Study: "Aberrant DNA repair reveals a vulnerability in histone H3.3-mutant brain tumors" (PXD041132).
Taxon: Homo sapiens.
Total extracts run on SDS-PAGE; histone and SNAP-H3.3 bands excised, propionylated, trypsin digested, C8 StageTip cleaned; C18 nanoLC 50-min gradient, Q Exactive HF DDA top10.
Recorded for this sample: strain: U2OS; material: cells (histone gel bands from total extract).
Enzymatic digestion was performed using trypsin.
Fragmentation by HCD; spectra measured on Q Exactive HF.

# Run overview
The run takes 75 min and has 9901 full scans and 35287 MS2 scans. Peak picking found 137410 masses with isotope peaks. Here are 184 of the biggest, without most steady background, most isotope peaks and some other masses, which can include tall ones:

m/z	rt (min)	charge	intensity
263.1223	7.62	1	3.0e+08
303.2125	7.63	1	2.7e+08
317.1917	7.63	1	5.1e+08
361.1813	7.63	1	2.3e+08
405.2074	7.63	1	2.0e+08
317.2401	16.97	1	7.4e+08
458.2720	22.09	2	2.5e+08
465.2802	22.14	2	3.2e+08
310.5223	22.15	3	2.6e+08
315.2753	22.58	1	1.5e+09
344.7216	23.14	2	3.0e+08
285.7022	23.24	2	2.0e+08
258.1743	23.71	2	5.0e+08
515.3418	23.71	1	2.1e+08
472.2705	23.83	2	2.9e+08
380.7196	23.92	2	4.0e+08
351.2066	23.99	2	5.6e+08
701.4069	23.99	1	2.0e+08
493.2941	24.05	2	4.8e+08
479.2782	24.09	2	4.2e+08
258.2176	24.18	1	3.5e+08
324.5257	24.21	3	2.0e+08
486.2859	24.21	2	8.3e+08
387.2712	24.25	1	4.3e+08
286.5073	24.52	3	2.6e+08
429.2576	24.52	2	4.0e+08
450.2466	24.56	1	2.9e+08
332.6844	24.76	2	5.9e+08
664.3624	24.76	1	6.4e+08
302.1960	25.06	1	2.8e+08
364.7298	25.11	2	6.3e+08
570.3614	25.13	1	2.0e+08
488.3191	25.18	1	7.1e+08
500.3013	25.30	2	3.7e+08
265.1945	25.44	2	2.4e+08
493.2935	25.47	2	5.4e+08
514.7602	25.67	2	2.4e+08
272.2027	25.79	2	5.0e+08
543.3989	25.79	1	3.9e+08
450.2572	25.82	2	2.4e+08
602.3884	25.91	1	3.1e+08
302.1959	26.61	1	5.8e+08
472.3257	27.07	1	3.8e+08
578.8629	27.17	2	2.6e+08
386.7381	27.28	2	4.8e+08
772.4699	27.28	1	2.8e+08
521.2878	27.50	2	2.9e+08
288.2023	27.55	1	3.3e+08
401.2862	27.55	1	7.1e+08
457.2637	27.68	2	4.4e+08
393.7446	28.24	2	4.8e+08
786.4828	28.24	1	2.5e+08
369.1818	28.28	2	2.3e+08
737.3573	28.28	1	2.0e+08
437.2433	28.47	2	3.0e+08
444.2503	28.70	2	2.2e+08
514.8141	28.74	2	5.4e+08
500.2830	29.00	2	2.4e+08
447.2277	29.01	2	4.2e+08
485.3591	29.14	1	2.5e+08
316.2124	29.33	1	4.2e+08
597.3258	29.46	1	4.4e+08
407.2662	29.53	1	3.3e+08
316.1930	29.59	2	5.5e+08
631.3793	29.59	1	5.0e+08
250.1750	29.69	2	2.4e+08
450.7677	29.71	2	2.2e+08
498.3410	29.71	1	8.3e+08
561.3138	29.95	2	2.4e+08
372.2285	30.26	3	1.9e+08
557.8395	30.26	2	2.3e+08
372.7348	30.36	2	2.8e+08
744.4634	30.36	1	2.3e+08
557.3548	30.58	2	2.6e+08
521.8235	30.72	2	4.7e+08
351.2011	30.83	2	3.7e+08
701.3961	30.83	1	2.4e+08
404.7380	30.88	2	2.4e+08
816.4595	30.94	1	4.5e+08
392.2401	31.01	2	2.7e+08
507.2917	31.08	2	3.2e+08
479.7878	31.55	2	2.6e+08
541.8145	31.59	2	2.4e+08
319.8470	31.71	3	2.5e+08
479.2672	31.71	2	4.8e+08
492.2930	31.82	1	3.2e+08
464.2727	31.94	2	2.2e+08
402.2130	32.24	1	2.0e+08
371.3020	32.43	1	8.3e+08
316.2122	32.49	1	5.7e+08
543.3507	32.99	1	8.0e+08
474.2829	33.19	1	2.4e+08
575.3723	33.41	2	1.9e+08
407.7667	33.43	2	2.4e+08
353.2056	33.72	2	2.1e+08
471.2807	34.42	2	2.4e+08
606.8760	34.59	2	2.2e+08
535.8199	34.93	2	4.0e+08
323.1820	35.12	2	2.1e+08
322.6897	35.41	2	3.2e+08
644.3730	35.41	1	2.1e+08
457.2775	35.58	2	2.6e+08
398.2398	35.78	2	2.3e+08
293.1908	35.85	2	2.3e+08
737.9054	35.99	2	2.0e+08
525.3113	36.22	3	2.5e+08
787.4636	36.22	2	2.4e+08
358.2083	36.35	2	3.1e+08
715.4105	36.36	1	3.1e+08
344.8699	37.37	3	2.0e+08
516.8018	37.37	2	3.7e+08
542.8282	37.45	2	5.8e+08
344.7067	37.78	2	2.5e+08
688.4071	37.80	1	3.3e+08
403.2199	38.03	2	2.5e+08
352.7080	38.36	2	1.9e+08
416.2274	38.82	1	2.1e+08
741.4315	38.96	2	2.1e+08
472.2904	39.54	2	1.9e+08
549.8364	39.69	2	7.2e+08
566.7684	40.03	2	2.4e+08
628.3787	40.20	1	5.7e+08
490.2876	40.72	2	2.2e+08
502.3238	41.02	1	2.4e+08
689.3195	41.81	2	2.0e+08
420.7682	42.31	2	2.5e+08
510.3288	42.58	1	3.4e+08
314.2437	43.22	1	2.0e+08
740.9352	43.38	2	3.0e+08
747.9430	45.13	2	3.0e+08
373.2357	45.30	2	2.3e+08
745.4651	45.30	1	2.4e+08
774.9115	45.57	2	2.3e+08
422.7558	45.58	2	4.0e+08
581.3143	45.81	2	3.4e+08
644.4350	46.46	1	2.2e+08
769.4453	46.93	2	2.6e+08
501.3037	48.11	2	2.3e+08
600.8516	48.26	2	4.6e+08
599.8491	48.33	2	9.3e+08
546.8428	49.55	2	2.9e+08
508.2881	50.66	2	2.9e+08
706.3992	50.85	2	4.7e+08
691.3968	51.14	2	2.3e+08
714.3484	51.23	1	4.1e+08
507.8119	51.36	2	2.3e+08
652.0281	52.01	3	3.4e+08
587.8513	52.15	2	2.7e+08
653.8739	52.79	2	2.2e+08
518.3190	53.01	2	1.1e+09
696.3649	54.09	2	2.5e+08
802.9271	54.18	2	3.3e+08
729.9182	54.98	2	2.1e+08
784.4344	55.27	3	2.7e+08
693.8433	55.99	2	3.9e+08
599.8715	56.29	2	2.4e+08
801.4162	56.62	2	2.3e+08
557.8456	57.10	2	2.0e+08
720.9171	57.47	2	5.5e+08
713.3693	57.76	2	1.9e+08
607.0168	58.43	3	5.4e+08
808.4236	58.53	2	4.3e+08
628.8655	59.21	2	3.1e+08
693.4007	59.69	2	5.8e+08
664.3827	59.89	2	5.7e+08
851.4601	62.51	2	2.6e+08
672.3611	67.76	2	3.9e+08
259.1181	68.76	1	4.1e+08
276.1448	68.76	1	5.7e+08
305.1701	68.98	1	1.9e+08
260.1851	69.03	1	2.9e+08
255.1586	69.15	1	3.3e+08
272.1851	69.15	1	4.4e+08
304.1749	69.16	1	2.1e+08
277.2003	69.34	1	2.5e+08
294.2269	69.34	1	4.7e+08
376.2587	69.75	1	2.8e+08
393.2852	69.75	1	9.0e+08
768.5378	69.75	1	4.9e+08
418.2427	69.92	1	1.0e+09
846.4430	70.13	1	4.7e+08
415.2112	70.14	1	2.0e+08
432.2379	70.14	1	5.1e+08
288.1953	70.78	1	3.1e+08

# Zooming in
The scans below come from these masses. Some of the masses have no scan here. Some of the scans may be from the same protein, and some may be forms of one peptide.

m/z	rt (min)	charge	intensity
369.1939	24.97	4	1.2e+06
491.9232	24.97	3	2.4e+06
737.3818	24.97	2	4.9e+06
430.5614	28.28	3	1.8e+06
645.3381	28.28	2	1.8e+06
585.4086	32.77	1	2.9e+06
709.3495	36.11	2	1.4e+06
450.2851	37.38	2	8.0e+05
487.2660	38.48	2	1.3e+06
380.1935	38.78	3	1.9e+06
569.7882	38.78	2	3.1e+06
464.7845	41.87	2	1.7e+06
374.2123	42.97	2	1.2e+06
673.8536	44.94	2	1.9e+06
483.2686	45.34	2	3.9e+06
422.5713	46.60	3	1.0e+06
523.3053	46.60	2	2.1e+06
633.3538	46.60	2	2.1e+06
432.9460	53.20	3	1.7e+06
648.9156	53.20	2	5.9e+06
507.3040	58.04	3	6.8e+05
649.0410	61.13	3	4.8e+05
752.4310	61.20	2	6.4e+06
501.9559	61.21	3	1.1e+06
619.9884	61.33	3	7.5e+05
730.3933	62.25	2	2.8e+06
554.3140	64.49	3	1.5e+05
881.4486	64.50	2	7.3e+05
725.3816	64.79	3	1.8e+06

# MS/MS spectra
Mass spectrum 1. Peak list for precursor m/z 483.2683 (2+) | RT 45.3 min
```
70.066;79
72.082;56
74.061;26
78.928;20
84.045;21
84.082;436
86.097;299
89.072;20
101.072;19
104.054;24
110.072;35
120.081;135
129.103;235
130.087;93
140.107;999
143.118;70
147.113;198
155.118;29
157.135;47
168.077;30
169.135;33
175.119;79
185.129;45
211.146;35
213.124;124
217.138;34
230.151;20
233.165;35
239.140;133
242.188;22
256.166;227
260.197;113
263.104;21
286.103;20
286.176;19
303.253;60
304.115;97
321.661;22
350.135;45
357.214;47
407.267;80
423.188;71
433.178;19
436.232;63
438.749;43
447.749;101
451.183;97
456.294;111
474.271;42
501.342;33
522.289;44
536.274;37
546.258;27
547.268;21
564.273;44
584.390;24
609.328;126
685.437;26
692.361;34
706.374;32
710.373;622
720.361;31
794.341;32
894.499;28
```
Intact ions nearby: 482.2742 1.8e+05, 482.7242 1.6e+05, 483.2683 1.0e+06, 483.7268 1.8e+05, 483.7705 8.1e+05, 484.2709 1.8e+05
Shortlist:
1. AK[Propionyl]TSDFLK: very likely
Source protein: Actin-related protein 2/3 complex subunit 2 (ARPC2, O15144)
Fragment annotation:
74.06: immonium T
84.08: immonium K-NH3
86.10: immonium L/I
120.08: immonium F
129.10: y1-H2O
130.09: y1-NH3
147.11: y1
239.14: b2-NH3
242.19: y2-H2O
256.17: b2
260.20: y2
263.10: internal-DF
286.10: internal-TSD-H2O
286.18: internal-K[Propionyl]T
304.12: internal-TSD
350.14: internal-SDF
357.21: b3
407.27: y3
438.75: y7-H2O(2+)
447.75: y7(2+)
451.18: internal-TSDF
522.29: y4
609.33: y5
692.36: y6-H2O
710.37: y6
894.50: y7

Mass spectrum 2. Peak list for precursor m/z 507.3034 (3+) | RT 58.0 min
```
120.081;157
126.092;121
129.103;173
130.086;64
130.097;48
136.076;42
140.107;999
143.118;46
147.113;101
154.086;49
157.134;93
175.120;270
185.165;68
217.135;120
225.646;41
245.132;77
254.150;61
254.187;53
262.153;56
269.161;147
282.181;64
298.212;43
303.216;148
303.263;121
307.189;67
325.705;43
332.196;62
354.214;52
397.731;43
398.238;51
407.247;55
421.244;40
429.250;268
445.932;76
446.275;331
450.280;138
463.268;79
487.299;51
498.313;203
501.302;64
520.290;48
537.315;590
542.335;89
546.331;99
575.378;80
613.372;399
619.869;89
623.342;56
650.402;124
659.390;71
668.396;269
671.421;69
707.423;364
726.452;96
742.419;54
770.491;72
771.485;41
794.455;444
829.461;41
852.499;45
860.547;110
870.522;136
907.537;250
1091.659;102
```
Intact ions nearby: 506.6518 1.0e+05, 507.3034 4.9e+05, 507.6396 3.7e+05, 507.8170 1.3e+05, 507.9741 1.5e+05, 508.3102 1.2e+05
Shortlist:
1. [Propionyl]-KPFK[Propionyl]LSGLSFKR: likely
2. K[Propionyl]PFK[Propionyl]LSGLSFKR: long shot
Same sequence; the site is what is uncertain.
Source protein: MARCKS-related protein (MARCKSL1, P49006)
Fragment annotation, assuming the first:
120.08: immonium F
157.13: a1
175.12: y1
217.14: y3-NH3(2+)
225.65: y3(2+)
254.19: a2
269.16: y4(2+)
282.18: b2
298.21: internal-K[Propionyl]L
303.22: y2
307.19: b4(2+)
325.71: y5(2+)
332.20: internal-FK[Propionyl]
354.21: y6(2+)
397.73: y7(2+)
398.24: b6-H2O(2+)
407.25: b6(2+)
429.25: b3
445.93: y11(3+)
450.28: y3
501.30: parent-H2O(3+)
520.29: y4-NH3
537.32: y4
542.34: internal-PFK[Propionyl]L
546.33: y9(2+)
613.37: b4
619.87: y10(2+)
650.40: y5
659.39: y11-H2O(2+)
668.40: y11(2+)
707.42: y6
726.45: b5
794.46: y7
852.50: b7-H2O
870.52: b7
907.54: y8
1091.66: y9

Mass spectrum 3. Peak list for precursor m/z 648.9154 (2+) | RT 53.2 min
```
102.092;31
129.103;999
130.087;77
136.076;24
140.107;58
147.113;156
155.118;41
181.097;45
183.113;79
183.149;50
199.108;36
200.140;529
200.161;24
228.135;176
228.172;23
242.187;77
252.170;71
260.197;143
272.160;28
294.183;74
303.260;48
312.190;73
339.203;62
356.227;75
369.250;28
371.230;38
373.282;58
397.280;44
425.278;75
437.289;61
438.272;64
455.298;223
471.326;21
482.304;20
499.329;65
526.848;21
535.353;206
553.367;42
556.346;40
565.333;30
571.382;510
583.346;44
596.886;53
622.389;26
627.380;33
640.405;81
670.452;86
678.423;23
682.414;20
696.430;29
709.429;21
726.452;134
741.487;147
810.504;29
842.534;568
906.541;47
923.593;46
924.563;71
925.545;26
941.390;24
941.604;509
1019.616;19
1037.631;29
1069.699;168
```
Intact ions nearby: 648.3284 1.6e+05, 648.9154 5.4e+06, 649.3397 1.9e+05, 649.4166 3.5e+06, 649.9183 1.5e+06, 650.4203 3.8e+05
Shortlist:
1. NLKVTAVPTLLK: near certain
Source protein: Thioredoxin domain-containing protein 17 (TXNDC17, Q9BRA2)
Fragment annotation:
129.10: y1-H2O
130.09: y1-NH3
147.11: y1
181.10: internal-PT-H2O
199.11: internal-PT
200.14: a2
228.14: b2
228.17: internal-KV
242.19: y2-H2O
260.20: y2
272.16: internal-VTA
294.18: internal-PTL-H2O
312.19: internal-PTL
339.20: b3-NH3
356.23: b3
371.23: internal-VTAV
373.28: y3
425.28: internal-PTLL
437.29: b4-H2O
438.27: b4-NH3
455.30: b4
535.35: y10(2+)
553.37: y5-H2O
556.35: b5
571.38: y5
627.38: b6
640.41: parent-NH3(2+)
670.45: y6
709.43: b7-NH3
726.45: b7
741.49: y7
842.53: y8
906.54: b9-H2O
923.59: y9-H2O
941.60: y9
1019.62: b10-H2O
1037.63: b10
1069.70: y10

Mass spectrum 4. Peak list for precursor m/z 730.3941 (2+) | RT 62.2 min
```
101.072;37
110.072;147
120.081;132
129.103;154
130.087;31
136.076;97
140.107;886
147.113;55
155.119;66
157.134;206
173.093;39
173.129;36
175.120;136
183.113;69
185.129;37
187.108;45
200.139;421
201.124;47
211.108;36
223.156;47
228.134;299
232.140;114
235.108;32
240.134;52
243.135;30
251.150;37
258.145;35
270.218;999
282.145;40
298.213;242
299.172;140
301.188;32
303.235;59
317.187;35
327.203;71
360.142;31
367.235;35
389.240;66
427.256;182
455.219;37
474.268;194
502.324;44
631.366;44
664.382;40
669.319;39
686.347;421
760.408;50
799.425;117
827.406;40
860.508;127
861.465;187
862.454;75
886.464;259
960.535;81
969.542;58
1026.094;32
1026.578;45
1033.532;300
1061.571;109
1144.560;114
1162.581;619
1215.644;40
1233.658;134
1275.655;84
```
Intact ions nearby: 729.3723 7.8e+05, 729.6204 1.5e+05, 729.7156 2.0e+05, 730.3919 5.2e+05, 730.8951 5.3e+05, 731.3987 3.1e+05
Shortlist:
1. K[Propionyl]IEFSLPDLEGR: very likely
Source protein: 26S proteasome regulatory subunit 7 (PSMC2, P35998)
Fragment annotation:
120.08: immonium F
157.13: a1
173.13: internal-SL-CO
175.12: y1
183.11: internal-SL-H2O
201.12: internal-SL
232.14: y2
235.11: internal-FS
243.14: internal-IE
270.22: a2
298.21: b2
427.26: b3
474.27: y4
669.32: y6-NH3
686.35: y6
799.43: y7
886.46: y8
1033.53: y9
1144.56: y10-H2O
1162.58: y10
1275.66: y11

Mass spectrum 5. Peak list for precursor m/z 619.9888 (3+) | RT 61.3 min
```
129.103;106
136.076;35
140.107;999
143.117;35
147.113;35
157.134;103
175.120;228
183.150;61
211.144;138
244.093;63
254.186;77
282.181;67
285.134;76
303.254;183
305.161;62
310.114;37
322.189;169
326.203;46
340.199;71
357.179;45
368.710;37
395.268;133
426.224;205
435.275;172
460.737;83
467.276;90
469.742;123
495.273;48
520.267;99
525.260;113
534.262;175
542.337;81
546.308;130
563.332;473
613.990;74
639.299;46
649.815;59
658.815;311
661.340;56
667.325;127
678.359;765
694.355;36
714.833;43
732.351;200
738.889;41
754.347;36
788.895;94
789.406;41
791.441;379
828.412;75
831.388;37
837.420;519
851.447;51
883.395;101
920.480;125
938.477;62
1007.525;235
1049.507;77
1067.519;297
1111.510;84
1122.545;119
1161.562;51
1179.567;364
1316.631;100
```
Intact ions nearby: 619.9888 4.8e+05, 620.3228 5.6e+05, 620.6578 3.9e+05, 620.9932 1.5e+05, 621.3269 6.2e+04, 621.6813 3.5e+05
Shortlist:
1. K[Propionyl]PLFHGDSEIDQLFR: likely
2. [Propionyl]-KPLFHGDSEIDQLFR: long shot
Same sequence; the site is what is uncertain.
Source protein: Cyclin-dependent kinase 1 (CDK1, P06493)
Fragment annotation, assuming the first:
157.13: a1
175.12: y1
183.15: internal-PL-CO
211.14: internal-PL
244.09: internal-DQ
254.19: a2
282.18: b2
285.13: internal-FH
305.16: y2-NH3
310.11: internal-HGD
322.19: y2
340.20: b5(2+)
357.18: internal-IDQ
368.71: b6(2+)
395.27: b3
426.22: b7(2+)
435.28: y3
469.74: b8(2+)
495.27: internal-PLFH
525.26: b9-H2O(2+)
534.26: b9(2+)
542.34: b4
546.31: y4-NH3
563.33: y4
613.99: parent-H2O(3+)
649.82: y11-H2O(2+)
658.82: y11(2+)
661.34: y5-NH3
667.33: internal-PLFHGD
678.36: y5
732.35: y12(2+)
788.90: y13(2+)
791.44: y6
828.41: y14-H2O(2+)
837.42: y14(2+)
851.45: b7
920.48: y7
938.48: b8
1007.53: y8
1049.51: b9-H2O
1067.52: b9
1122.55: y9
1161.56: y10-H2O
1179.57: y10
1316.63: y11

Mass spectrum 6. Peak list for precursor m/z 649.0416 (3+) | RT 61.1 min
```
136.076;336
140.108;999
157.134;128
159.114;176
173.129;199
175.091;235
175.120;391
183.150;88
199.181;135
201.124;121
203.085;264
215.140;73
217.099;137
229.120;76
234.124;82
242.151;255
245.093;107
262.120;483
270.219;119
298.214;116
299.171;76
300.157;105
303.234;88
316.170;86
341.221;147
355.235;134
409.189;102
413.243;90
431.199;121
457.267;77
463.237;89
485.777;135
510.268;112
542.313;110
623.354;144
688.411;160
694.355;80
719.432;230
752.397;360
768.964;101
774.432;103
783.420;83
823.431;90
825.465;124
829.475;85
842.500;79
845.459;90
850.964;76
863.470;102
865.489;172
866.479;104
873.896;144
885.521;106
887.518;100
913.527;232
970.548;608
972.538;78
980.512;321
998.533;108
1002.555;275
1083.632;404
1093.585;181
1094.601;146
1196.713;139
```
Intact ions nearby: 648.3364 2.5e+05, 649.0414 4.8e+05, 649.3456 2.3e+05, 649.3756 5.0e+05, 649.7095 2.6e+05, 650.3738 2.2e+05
Shortlist:
1. FNFVGK[Propionyl]ILGPQGNTIKR: very likely
Source protein: KH domain-containing, RNA-binding, signal transduction-associated protein 1 (KHDRBS1, Q07666)
Fragment annotation:
175.12: y1
234.12: a2
245.09: b2-NH3
262.12: b2
341.22: internal-VGK[Propionyl]
355.24: internal-GK[Propionyl]I
409.19: b3
457.27: y8(2+)
485.78: y9(2+)
542.31: y10(2+)
688.41: y6
719.43: y13(2+)
768.96: y14(2+)
842.50: y15(2+)
845.46: b7-NH3
913.53: y8
970.55: y9
1083.63: y10
1196.71: y11

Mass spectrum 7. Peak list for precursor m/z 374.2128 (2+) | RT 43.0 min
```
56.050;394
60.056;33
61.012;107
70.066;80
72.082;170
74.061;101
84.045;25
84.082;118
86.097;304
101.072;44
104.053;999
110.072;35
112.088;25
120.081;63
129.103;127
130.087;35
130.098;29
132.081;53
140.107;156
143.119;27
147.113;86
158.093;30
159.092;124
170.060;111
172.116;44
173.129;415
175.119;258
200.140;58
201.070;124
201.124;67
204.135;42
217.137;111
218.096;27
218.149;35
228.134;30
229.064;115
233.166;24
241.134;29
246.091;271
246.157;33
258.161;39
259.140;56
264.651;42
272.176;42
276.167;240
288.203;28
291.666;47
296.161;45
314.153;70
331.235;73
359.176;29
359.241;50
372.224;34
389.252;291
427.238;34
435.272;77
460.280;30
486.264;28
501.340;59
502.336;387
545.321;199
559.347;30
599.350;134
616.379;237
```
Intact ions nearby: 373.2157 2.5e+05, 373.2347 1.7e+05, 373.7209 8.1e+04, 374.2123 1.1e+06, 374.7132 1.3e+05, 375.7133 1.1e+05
Shortlist: no confident match

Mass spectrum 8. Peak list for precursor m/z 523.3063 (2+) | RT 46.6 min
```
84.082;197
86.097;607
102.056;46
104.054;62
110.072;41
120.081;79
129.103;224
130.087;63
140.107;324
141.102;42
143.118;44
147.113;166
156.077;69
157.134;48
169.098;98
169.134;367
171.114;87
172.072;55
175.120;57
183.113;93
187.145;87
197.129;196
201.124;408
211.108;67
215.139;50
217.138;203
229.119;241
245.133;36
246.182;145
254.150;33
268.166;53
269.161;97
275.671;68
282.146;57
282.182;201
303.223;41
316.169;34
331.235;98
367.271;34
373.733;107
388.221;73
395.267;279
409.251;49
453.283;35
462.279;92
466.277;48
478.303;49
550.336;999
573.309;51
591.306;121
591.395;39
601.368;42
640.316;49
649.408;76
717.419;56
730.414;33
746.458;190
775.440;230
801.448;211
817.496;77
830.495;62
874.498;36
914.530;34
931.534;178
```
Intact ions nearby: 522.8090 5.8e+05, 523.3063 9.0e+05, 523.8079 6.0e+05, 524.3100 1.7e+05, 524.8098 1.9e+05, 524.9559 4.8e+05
Shortlist:
1. EVAPVPK[Propionyl]IH: very likely
Source protein: Nicotinate-nucleotide pyrophosphorylase [carboxylating] (QPRT, Q15274)
Fragment annotation:
86.10: immonium L/I
102.06: a1
110.07: immonium H
156.08: y1
201.12: a2
211.11: b2-H2O
229.12: b2
268.17: internal-VAP
269.16: y2
275.67: y4(2+)
282.15: b3-H2O
373.73: y6(2+)
395.27: internal-PK[Propionyl]I
409.25: y7(2+)
453.28: y3
478.30: internal-PVPK[Propionyl]
550.34: y4
649.41: y5
746.46: y6
817.50: y7

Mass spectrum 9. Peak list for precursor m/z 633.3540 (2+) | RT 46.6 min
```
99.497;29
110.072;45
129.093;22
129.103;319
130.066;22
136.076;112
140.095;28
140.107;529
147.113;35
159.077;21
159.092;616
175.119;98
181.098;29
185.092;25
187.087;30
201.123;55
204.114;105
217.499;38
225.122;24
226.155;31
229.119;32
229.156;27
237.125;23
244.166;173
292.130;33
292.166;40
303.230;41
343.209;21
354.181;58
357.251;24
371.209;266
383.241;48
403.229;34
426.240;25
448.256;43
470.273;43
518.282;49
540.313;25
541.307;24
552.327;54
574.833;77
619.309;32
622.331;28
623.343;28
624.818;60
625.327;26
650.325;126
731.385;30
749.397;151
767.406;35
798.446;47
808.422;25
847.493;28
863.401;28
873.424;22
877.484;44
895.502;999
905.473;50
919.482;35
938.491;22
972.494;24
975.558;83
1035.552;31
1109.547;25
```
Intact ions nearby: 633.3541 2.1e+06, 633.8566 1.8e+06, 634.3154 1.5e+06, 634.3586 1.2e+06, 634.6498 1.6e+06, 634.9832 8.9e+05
Shortlist:
1. WK[Propionyl]PGSLASHVK: very likely
Source protein: Cyclin-dependent kinase 1 (CDK1, P06493)
Fragment annotation:
110.07: immonium H
129.10: y1-H2O
147.11: y1
159.08: internal-AS
159.09: immonium W
201.12: internal-SL
229.16: y2-NH3
354.18: b2-NH3
371.21: b2
383.24: y3
448.26: y9(2+)
470.27: y4
540.31: y10(2+)
541.31: y5
798.45: y8
877.48: y9-H2O
895.50: y9

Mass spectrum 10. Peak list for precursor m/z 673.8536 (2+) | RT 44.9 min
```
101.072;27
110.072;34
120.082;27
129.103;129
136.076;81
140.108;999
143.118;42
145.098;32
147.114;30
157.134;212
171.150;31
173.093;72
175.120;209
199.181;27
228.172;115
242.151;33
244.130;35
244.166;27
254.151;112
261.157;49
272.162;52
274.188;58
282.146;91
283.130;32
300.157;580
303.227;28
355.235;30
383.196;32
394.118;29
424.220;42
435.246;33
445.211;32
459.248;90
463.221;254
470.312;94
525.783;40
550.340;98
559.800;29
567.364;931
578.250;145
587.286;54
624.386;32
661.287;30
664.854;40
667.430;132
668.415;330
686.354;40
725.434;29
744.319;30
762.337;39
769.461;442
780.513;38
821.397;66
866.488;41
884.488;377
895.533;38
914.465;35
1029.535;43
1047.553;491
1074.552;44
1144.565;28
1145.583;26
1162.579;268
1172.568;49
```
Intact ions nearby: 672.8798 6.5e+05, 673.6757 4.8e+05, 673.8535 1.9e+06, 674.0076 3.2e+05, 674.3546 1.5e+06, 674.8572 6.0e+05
Shortlist:
1. K[Propionyl]DYDTTPPVVR: very likely
Source protein: Complement C3 (C3, Q2UVX4, Bos taurus), a common contaminant
Fragment annotation:
136.08: immonium Y
157.13: a1
175.12: y1
272.16: a2
274.19: y2
282.15: b2-H2O
283.13: b2-NH3
300.16: b2
445.21: b3-H2O
463.22: b3
470.31: y4
550.34: y5-NH3
567.36: y5
578.25: b4
661.29: b5-H2O
664.85: parent-H2O(2+)
668.42: y6
762.34: b6-H2O
769.46: y7
884.49: y8
1029.54: y9-H2O
1047.55: y9
1144.57: y10-H2O
1162.58: y10

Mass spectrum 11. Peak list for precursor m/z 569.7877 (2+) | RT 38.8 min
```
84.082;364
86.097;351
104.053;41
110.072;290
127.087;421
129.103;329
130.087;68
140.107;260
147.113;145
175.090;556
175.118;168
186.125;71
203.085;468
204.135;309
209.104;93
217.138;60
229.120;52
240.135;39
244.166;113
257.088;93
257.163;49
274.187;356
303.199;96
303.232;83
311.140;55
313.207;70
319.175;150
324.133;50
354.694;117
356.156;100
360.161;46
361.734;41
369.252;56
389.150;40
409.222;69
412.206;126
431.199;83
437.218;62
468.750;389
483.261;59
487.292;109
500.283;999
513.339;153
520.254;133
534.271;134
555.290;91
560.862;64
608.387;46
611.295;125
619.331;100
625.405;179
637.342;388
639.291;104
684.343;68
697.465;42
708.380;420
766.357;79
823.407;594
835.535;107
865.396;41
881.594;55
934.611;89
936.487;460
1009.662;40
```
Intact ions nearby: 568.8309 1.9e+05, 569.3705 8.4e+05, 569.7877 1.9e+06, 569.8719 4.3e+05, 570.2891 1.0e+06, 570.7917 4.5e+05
Shortlist:
1. AMLDAHPEVR: near certain
Source protein: Protein-tyrosine sulfotransferase 2 (TPST2, O60704)
Fragment annotation:
86.10: immonium L/I
104.05: immonium M
110.07: immonium H
175.09: a2
175.12: y1
203.09: b2
209.10: internal-AH
229.12: internal-LD
257.16: y2-NH3
274.19: y2
319.18: y5(2+)
324.13: internal-DAH
354.69: y6(2+)
360.16: internal-MLD
412.21: y7(2+)
431.20: b4
437.22: internal-LDAH
468.75: y8(2+)
483.26: y4-NH3
500.28: y4
534.27: y9(2+)
611.30: a6
619.33: y5-H2O
637.34: y5
639.29: b6
708.38: y6
823.41: y7
865.40: b8
936.49: y8

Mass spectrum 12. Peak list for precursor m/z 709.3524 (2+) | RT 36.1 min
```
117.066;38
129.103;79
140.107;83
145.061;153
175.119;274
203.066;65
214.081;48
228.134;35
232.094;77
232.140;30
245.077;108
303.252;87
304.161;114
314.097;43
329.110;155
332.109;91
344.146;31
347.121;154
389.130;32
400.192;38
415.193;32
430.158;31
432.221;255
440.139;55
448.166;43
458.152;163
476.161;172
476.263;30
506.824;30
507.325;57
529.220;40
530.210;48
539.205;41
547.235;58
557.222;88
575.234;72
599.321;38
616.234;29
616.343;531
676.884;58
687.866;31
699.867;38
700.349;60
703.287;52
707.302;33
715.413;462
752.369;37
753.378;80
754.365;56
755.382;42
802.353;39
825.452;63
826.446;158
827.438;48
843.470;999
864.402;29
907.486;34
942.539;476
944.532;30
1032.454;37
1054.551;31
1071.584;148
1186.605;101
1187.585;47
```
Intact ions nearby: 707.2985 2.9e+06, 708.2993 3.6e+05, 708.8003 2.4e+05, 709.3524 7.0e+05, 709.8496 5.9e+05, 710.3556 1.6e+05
Shortlist:
1. SGSDEVQVK[Propionyl]QER: very likely
Source protein: Complement C3 (C3, Q2UVX4, Bos taurus), a common contaminant
Fragment annotation:
117.07: a2
145.06: b2
175.12: y1
203.07: internal-SD
214.08: b3-H2O
228.13: internal-VQ
232.09: b3
245.08: internal-DE
304.16: y2
314.10: internal-SDE-H2O
329.11: b4-H2O
332.11: internal-SDE
344.15: internal-DEV
347.12: b4
389.13: internal-GSDE
415.19: y3-NH3
432.22: y3
448.17: a5
458.15: b5-H2O
476.16: b5
547.24: a6
557.22: b6-H2O
575.23: b6
599.32: y4-NH3
616.34: y4
700.35: parent-H2O(2+)
703.29: b7
715.41: y5
802.35: b8
825.45: y6-H2O
826.45: y6-NH3
843.47: y6
942.54: y7
1054.55: y8-NH3
1071.58: y8
1186.61: y9

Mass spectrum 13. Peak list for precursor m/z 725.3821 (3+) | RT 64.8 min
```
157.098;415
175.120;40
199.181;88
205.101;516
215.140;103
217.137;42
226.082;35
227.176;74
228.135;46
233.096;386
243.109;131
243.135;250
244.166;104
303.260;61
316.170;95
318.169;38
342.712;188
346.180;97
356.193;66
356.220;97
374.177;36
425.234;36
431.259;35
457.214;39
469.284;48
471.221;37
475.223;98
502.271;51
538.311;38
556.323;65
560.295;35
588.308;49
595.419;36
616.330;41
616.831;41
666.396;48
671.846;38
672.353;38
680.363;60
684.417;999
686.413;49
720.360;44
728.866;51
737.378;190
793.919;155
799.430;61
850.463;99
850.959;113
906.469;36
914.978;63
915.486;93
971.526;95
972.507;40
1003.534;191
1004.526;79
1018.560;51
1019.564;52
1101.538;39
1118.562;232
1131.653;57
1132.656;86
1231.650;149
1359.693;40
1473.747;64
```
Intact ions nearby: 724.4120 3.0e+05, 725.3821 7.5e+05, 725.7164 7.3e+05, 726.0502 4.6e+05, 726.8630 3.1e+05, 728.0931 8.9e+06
Shortlist:
1. TMLELINQLDGFDPRGNIK: near certain
Source protein: 26S proteasome regulatory subunit 7 (PSMC2, P35998)
Fragment annotation:
199.18: internal-LI-CO
205.10: a2
215.14: internal-LE-CO
227.18: internal-LI
228.14: internal-IN
233.10: b2
243.11: internal-NQ
243.14: internal-LE
342.71: y6(2+)
346.18: b3
356.19: internal-INQ
356.22: internal-LEL
374.18: internal-MLE
431.26: y4
457.21: b4-H2O
471.22: internal-NQLD
475.22: b4
502.27: y9(2+)
538.31: internal-PRGNI
588.31: b5
616.33: y11(2+)
616.83: y11(2+)+i
671.85: y12-NH3(2+)
672.35: y12-NH3(2+)+i
680.36: y12(2+)
684.42: y6
728.87: y13-NH3(2+)
737.38: y13(2+)
793.92: y14(2+)
850.46: y15(2+)
850.96: y15(2+)+i
906.47: y16-NH3(2+)
914.98: y16(2+)
915.49: y16(2+)+i
971.53: y17(2+)
1003.53: y9
1101.54: y10-NH3
1118.56: y10
1231.65: y11
1359.69: y12
1473.75: y13

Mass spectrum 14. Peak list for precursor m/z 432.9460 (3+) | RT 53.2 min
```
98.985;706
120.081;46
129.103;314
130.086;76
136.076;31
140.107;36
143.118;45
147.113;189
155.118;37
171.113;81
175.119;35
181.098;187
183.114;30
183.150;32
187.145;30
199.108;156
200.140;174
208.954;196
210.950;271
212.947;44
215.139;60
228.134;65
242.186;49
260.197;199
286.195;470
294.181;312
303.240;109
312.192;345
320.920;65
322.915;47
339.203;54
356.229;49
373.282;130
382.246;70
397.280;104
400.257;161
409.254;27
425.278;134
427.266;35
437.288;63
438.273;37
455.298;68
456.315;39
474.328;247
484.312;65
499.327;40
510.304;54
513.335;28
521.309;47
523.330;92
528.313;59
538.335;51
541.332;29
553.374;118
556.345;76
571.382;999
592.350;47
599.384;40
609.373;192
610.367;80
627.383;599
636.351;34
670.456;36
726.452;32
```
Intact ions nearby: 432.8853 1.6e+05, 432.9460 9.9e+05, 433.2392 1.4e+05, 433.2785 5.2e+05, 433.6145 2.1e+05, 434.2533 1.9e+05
The same neutral mass as scan 3, in a different charge state and at about the same time. Recurring here: that scan's b5, b6, b7, y1, y2, y3, y5 and y6.
Shortlist:
1. NLKVTAVPTLLK: near certain
Source protein: Thioredoxin domain-containing protein 17 (TXNDC17, Q9BRA2)
Fragment annotation:
129.10: y1-H2O
130.09: y1-NH3
143.12: internal-AV-CO
147.11: y1
171.11: internal-AV
181.10: internal-PT-H2O
187.15: y3(2+)
199.11: internal-PT
200.14: a2
215.14: internal-TL
228.13: b2
242.19: y2-H2O
260.20: y2
286.20: y5(2+)
294.18: internal-PTL-H2O
312.19: internal-PTL
339.20: b3-NH3
356.23: b3
373.28: y3
400.26: internal-KVTA
425.28: internal-PTLL
427.27: parent-NH3(3+)
437.29: b4-H2O
438.27: b4-NH3
455.30: b4
456.32: y4-H2O
474.33: y4
538.34: b5-H2O
553.37: y5-H2O
556.35: b5
571.38: y5
599.38: a6
609.37: b6-H2O
627.38: b6
670.46: y6
726.45: b7

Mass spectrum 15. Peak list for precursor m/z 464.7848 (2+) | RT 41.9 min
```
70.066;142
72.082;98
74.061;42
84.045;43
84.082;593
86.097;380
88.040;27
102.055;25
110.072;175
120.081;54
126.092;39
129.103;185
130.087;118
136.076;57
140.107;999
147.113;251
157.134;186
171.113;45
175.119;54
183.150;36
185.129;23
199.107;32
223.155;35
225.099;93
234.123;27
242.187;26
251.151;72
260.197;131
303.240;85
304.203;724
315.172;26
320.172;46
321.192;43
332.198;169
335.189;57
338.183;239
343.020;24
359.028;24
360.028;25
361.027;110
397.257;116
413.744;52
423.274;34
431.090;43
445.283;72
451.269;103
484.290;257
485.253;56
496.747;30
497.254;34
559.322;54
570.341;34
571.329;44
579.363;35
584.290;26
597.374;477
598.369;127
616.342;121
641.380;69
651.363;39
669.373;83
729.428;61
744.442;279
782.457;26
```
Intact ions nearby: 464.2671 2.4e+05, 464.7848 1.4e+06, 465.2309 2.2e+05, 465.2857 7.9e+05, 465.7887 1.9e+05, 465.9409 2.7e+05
Shortlist:
1. K[Propionyl]FISHIK: very likely
Source protein: Complement C3 (C3, Q2UVX4, Bos taurus), a common contaminant
Fragment annotation:
84.08: immonium K-NH3
86.10: immonium L/I
110.07: immonium H
120.08: immonium F
129.10: y1-H2O
130.09: y1-NH3
147.11: y1
157.13: a1
223.16: internal-HI-CO
225.10: internal-SH
242.19: y2-H2O
251.15: internal-HI
260.20: y2
304.20: a2
315.17: b2-NH3
320.17: internal-ISH-H2O
332.20: b2
335.19: b5(2+)
338.18: internal-ISH
397.26: y3
445.28: b3
451.27: internal-ISHI
484.29: y4
485.25: internal-FISH
579.36: y5-H2O
597.37: y5
641.38: a5
651.36: b5-H2O
669.37: b5
744.44: y6
782.46: b6

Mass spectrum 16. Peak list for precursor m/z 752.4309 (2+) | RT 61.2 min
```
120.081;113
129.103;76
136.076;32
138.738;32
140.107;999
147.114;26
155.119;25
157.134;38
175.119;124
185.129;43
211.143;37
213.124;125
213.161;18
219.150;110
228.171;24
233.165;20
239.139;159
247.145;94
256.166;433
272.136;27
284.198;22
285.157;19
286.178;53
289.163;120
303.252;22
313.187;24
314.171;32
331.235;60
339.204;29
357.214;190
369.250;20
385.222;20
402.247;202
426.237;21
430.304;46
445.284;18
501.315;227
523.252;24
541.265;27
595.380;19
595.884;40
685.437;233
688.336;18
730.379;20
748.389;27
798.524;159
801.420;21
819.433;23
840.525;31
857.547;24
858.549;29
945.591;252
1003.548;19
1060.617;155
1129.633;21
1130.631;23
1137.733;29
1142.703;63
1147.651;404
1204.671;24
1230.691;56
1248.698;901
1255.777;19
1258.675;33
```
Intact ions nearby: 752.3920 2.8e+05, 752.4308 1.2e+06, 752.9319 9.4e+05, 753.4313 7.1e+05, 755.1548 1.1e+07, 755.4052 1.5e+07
Compared with scan 1, the neutral mass is about 538.33 Da heavier. Shared peaks include scan 1's b2 and b3. Moved by the same mass: that scan's y1 to 685.44 (y5 here), y2 to 798.52 (y6 here), y3 to 945.59 (y7 here), y4 to 1060.62 (y8 here), y5 to 1147.65 (y9 here).
Shortlist:
1. AK[Propionyl]TSDFLK[Propionyl]VLNR: very likely
Source protein: Actin-related protein 2/3 complex subunit 2 (ARPC2, O15144)
Fragment annotation:
120.08: immonium F
175.12: y1
213.16: internal-VL
228.17: a2
239.14: b2-NH3
256.17: b2
272.14: y2-NH3
284.20: internal-K[Propionyl]V
286.18: internal-K[Propionyl]T
289.16: y2
339.20: b3-H2O
357.21: b3
385.22: y3-NH3
402.25: y3
426.24: b4-H2O
445.28: internal-FLK[Propionyl]
501.32: y4
541.27: b5-H2O
685.44: y5
688.34: b6-H2O
798.52: y6
801.42: b7-H2O
819.43: b7
945.59: y7
1003.55: b8
1060.62: y8
1129.63: y9-H2O
1130.63: y9-NH3
1147.65: y9
1230.69: y10-H2O
1248.70: y10

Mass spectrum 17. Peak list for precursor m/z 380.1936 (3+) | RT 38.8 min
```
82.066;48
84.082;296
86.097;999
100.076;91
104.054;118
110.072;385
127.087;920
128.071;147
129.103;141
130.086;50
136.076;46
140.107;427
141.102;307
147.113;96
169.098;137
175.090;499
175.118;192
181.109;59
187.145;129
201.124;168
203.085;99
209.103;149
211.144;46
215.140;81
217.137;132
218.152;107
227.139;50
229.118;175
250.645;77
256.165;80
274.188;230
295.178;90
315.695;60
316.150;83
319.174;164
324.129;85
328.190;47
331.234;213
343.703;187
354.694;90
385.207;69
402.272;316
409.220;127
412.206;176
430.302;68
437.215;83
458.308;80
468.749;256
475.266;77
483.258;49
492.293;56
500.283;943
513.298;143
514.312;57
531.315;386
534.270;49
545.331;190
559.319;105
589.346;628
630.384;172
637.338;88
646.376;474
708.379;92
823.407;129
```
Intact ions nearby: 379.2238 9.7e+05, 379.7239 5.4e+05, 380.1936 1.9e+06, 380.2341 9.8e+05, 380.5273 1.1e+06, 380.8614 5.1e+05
The same neutral mass as scan 11, at another charge and at about the same time. Shared peaks include scan 11's y5, y5(2+), y6, y6(2+), y7, y7(2+), y8(2+) and y9(2+).
Shortlist:
1. AMLDAHPEVR: near certain
Source protein: Protein-tyrosine sulfotransferase 2 (TPST2, O60704)
Fragment annotation:
86.10: immonium L/I
104.05: immonium M
110.07: immonium H
175.09: a2
175.12: y1
203.09: b2
250.65: y4(2+)
274.19: y2
319.17: y5(2+)
324.13: internal-DAH
354.69: y6(2+)
412.21: y7(2+)
437.22: internal-LDAH
468.75: y8(2+)
483.26: y4-NH3
500.28: y4
534.27: y9(2+)
637.34: y5
708.38: y6
823.41: y7

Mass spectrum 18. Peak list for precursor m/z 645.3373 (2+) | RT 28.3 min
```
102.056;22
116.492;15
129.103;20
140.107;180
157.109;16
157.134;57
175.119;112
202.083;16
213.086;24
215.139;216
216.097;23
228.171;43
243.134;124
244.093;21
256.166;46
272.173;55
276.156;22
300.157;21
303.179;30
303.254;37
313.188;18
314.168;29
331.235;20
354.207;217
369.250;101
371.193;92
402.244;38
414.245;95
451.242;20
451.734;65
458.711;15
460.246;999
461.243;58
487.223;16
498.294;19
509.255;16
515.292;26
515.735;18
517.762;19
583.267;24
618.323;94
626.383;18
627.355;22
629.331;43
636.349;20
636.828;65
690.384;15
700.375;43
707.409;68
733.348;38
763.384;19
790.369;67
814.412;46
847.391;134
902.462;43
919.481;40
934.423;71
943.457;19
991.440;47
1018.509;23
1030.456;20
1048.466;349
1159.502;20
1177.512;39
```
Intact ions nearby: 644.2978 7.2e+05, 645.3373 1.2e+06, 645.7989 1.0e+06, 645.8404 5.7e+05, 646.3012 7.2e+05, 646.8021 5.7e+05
Shortlist:
1. K[Propionyl]ADPDAAHRPR: very likely
Source protein: RNA demethylase ALKBH5 (ALKBH5, Q6P6C2)
Fragment annotation:
157.11: y1-H2O
157.13: a1
175.12: y1
213.09: internal-DP
228.17: a2
256.17: b2
272.17: y2
354.21: y6(2+)
371.19: b3
451.24: y8-H2O(2+)
451.73: y8-NH3(2+)
460.25: y8(2+)
509.26: y9-NH3(2+)
517.76: y9(2+)
583.27: b5
636.83: parent-NH3(2+)
690.38: y6-NH3
707.41: y6
902.46: y8-NH3
919.48: y8
1018.51: b9

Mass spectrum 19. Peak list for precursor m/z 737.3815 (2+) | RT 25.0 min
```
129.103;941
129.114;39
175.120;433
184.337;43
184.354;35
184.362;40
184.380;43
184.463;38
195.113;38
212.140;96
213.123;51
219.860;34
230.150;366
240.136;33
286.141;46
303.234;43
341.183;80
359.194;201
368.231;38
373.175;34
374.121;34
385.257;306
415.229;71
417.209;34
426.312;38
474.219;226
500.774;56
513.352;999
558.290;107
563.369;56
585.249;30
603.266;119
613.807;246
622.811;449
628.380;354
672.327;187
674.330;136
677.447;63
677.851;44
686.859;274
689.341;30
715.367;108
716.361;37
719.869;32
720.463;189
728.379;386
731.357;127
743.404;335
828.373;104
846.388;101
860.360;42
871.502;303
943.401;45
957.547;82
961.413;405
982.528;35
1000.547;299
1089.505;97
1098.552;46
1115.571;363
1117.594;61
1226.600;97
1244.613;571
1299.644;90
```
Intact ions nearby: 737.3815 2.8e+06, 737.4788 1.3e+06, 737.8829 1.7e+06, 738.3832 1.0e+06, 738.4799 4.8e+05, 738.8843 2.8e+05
Shortlist:
1. TKEDEKDDKPIR: near certain
Source protein: 26S proteasome regulatory subunit 7 (PSMC2, P35998)
Fragment annotation:
129.11: immonium R
175.12: y1
212.14: b2-H2O
213.12: b2-NH3
230.15: b2
341.18: b3-H2O
359.19: b3
368.23: y3-NH3
373.18: internal-KED
374.12: internal-EDE
385.26: y3
474.22: b4
500.77: y8(2+)
513.35: y4
558.29: y9(2+)
585.25: b5-H2O
603.27: b5
613.81: y10-H2O(2+)
622.81: y10(2+)
628.38: y5
677.85: y11-H2O(2+)
686.86: y11(2+)
728.38: parent-H2O(2+)
731.36: b6
743.40: y6
828.37: b7-H2O
846.39: b7
871.50: y7
943.40: b8-H2O
961.41: b8
982.53: y8-H2O
1000.55: y8
1089.51: b9
1098.55: y9-NH3
1115.57: y9
1226.60: y10-H2O
1244.61: y10
1299.64: b11

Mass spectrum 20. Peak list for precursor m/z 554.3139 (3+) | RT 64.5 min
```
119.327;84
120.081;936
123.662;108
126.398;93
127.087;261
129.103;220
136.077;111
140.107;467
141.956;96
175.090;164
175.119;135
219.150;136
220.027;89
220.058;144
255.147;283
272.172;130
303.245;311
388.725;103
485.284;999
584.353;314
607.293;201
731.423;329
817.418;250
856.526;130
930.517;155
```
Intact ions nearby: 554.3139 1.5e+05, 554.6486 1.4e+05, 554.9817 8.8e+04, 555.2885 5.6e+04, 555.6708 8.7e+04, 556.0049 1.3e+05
Shortlist:
1. YGK[Propionyl]AMPLIFVGGVPR: toss-up
Source protein: Protein-tyrosine sulfotransferase 2 (TPST2, O60704), if the peptide is right
Fragment annotation:
120.08: immonium F
136.08: immonium Y
175.12: y1
255.15: y2-NH3
272.17: y2
485.28: y5
584.35: y6
607.29: b5
731.42: y7
930.52: b8

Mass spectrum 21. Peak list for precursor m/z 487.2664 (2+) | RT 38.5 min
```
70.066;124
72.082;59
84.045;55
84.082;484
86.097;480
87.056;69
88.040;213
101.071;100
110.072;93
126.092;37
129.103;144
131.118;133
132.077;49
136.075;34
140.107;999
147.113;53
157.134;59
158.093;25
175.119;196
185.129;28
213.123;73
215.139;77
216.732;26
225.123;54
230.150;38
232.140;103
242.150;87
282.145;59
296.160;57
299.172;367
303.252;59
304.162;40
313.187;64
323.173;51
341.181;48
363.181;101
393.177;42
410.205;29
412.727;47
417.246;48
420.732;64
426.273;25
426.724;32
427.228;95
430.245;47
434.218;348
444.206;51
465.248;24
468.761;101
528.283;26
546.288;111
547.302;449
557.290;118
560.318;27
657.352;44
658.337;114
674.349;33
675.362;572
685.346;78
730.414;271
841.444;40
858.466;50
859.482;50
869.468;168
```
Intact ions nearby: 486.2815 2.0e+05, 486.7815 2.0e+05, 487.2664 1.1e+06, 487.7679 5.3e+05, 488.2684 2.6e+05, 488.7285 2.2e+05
Shortlist:
1. NK[Propionyl]QIAMGR: very likely
Source protein: Cytohesin-3 (CYTH3, O43739)
Fragment annotation:
84.05: immonium Q-NH3
86.10: immonium L/I
87.06: a1
101.07: immonium Q
158.09: y1-NH3
175.12: y1
232.14: y2
282.15: b2-NH3
299.17: b2
313.19: internal-QIA
363.18: y3
410.21: b3-NH3
426.27: internal-K[Propionyl]QI
427.23: b3
430.25: y7(2+)
434.22: y4
547.30: y5
658.34: y6-NH3
675.36: y6
859.48: y7

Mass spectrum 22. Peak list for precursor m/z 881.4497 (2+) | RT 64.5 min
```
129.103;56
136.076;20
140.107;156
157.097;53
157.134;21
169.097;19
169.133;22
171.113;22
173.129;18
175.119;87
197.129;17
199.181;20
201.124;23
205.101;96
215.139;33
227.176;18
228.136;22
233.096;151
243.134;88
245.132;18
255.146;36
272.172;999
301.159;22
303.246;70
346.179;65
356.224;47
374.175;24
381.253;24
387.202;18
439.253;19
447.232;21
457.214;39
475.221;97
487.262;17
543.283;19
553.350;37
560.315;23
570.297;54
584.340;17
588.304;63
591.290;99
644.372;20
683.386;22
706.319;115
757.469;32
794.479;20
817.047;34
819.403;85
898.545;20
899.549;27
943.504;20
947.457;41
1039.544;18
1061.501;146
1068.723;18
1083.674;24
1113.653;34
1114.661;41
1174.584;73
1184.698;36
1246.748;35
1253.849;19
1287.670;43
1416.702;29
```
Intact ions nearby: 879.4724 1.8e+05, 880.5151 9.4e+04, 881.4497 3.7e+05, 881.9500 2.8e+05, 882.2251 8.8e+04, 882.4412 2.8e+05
Against scan 13, this peptide measures about 412.24 Da lighter. The peaks in common include that scan's b2, b3, b4 and b5. Moved by the same mass: scan 13's y6 to 272.17 (y2 here), y9 to 591.29 (y5 here), y10 to 706.32 (y6 here), y11 to 819.40 (y7 here), y12 to 947.46 (y8 here).
Shortlist:
1. TMLELINQLDGFDPR: near certain
Source protein: 26S proteasome regulatory subunit 7 (PSMC2, P35998)
Fragment annotation:
175.12: y1
199.18: internal-LI-CO
205.10: a2
215.14: internal-LE-CO
227.18: internal-LI
228.14: internal-IN
233.10: b2
243.13: internal-LE
245.13: internal-ML
255.15: y2-NH3
272.17: y2
346.18: b3
374.18: internal-MLE
387.20: y3
457.21: b4-H2O
475.22: b4
487.26: internal-MLEL
560.32: a5
570.30: b5-H2O
588.30: b5
591.29: y5
683.39: b6-H2O
706.32: y6
819.40: y7
943.50: b8
947.46: y8
1039.54: b9-NH3
1061.50: y9
1174.58: y10
1287.67: y11
1416.70: y12

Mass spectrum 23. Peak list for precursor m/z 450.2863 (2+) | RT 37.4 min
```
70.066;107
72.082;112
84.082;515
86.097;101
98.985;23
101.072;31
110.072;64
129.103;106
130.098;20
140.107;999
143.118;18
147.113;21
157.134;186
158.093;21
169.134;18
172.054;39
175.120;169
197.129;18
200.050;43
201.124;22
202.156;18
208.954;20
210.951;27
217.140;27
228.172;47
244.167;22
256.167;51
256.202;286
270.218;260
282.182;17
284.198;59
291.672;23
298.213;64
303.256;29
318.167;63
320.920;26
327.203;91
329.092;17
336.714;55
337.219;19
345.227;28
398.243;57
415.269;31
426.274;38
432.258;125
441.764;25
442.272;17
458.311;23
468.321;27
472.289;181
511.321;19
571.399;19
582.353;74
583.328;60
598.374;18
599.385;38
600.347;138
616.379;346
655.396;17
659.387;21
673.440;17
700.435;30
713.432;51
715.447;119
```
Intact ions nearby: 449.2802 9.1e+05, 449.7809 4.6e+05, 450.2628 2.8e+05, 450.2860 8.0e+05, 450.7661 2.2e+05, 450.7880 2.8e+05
Shortlist:
1. K[Propionyl]VK[Propionyl]SGIR: very likely
Source protein: RNA demethylase ALKBH5 (ALKBH5, Q6P6C2)
Fragment annotation:
72.08: immonium V
86.10: immonium L/I
157.13: a1
158.09: y1-NH3
175.12: y1
256.20: a2
284.20: b2
345.23: y3
432.26: y4
468.32: b3
598.37: y5-H2O
616.38: y5
715.45: y6

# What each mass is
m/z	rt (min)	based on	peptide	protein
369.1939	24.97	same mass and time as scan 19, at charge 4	TKEDEKDDKPIR	PSMC2
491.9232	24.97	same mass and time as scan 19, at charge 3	TKEDEKDDKPIR	PSMC2
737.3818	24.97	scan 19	TKEDEKDDKPIR	PSMC2
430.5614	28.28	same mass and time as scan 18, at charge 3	K[Propionyl]ADPDAAHRPR	ALKBH5
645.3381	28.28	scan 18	K[Propionyl]ADPDAAHRPR	ALKBH5
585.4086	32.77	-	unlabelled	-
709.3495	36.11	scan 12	SGSDEVQVK[Propionyl]QER	C3 of Bos taurus, a contaminant
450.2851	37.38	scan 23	K[Propionyl]VK[Propionyl]SGIR	ALKBH5
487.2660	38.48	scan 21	NK[Propionyl]QIAMGR	CYTH3
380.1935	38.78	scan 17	AMLDAHPEVR	TPST2
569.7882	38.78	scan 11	AMLDAHPEVR	TPST2
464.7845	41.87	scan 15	K[Propionyl]FISHIK	C3 of Bos taurus, a contaminant
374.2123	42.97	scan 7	unlabelled	-
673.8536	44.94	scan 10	K[Propionyl]DYDTTPPVVR	C3 of Bos taurus, a contaminant
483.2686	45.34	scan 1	AK[Propionyl]TSDFLK	ARPC2
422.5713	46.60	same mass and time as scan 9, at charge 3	WK[Propionyl]PGSLASHVK	CDK1
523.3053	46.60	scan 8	EVAPVPK[Propionyl]IH	QPRT
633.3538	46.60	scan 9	WK[Propionyl]PGSLASHVK	CDK1
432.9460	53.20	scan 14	NLKVTAVPTLLK	TXNDC17
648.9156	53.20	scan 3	NLKVTAVPTLLK	TXNDC17
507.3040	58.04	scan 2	[Propionyl]-KPFK[Propionyl]LSGLSFKR (site uncertain)	MARCKSL1
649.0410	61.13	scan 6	FNFVGK[Propionyl]ILGPQGNTIKR	KHDRBS1
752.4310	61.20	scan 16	AK[Propionyl]TSDFLK[Propionyl]VLNR	ARPC2
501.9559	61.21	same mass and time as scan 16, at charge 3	AK[Propionyl]TSDFLK[Propionyl]VLNR	ARPC2
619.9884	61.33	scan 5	K[Propionyl]PLFHGDSEIDQLFR (site uncertain)	CDK1
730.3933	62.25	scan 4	K[Propionyl]IEFSLPDLEGR	PSMC2
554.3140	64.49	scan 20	YGK[Propionyl]AMPLIFVGGVPR (only a guess)	TPST2, if the peptide is right
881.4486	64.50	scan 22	TMLELINQLDGFDPR	PSMC2
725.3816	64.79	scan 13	TMLELINQLDGFDPRGNIK	PSMC2

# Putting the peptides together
- Scans 1 and 16: 2 peptides of Actin-related protein 2/3 complex subunit 2 (ARPC2, O15144). These scans cover residues 268-279 of its 300 residues.
- Scans 4, 13, 19 and 22: 4 peptides of 26S proteasome regulatory subunit 7 (PSMC2, P35998). These scans cover residues 12-23, 298-316 and 340-351 of its 433 residues.
- Scans 5 and 9: 2 peptides of Cyclin-dependent kinase 1 (CDK1, P06493). These scans cover residues 201-215 and 244-254 of its 297 residues.
- Scans 10, 12 and 15: 3 peptides of Complement C3 (C3, Q2UVX4, Bos taurus), a common contaminant. These scans cover residues 1243-1253 and 1569-1587 of its 1661 residues.
- Scans 18 and 23: 2 peptides of RNA demethylase ALKBH5 (ALKBH5, Q6P6C2). These scans cover residues 84-90 and 328-338 of its 394 residues.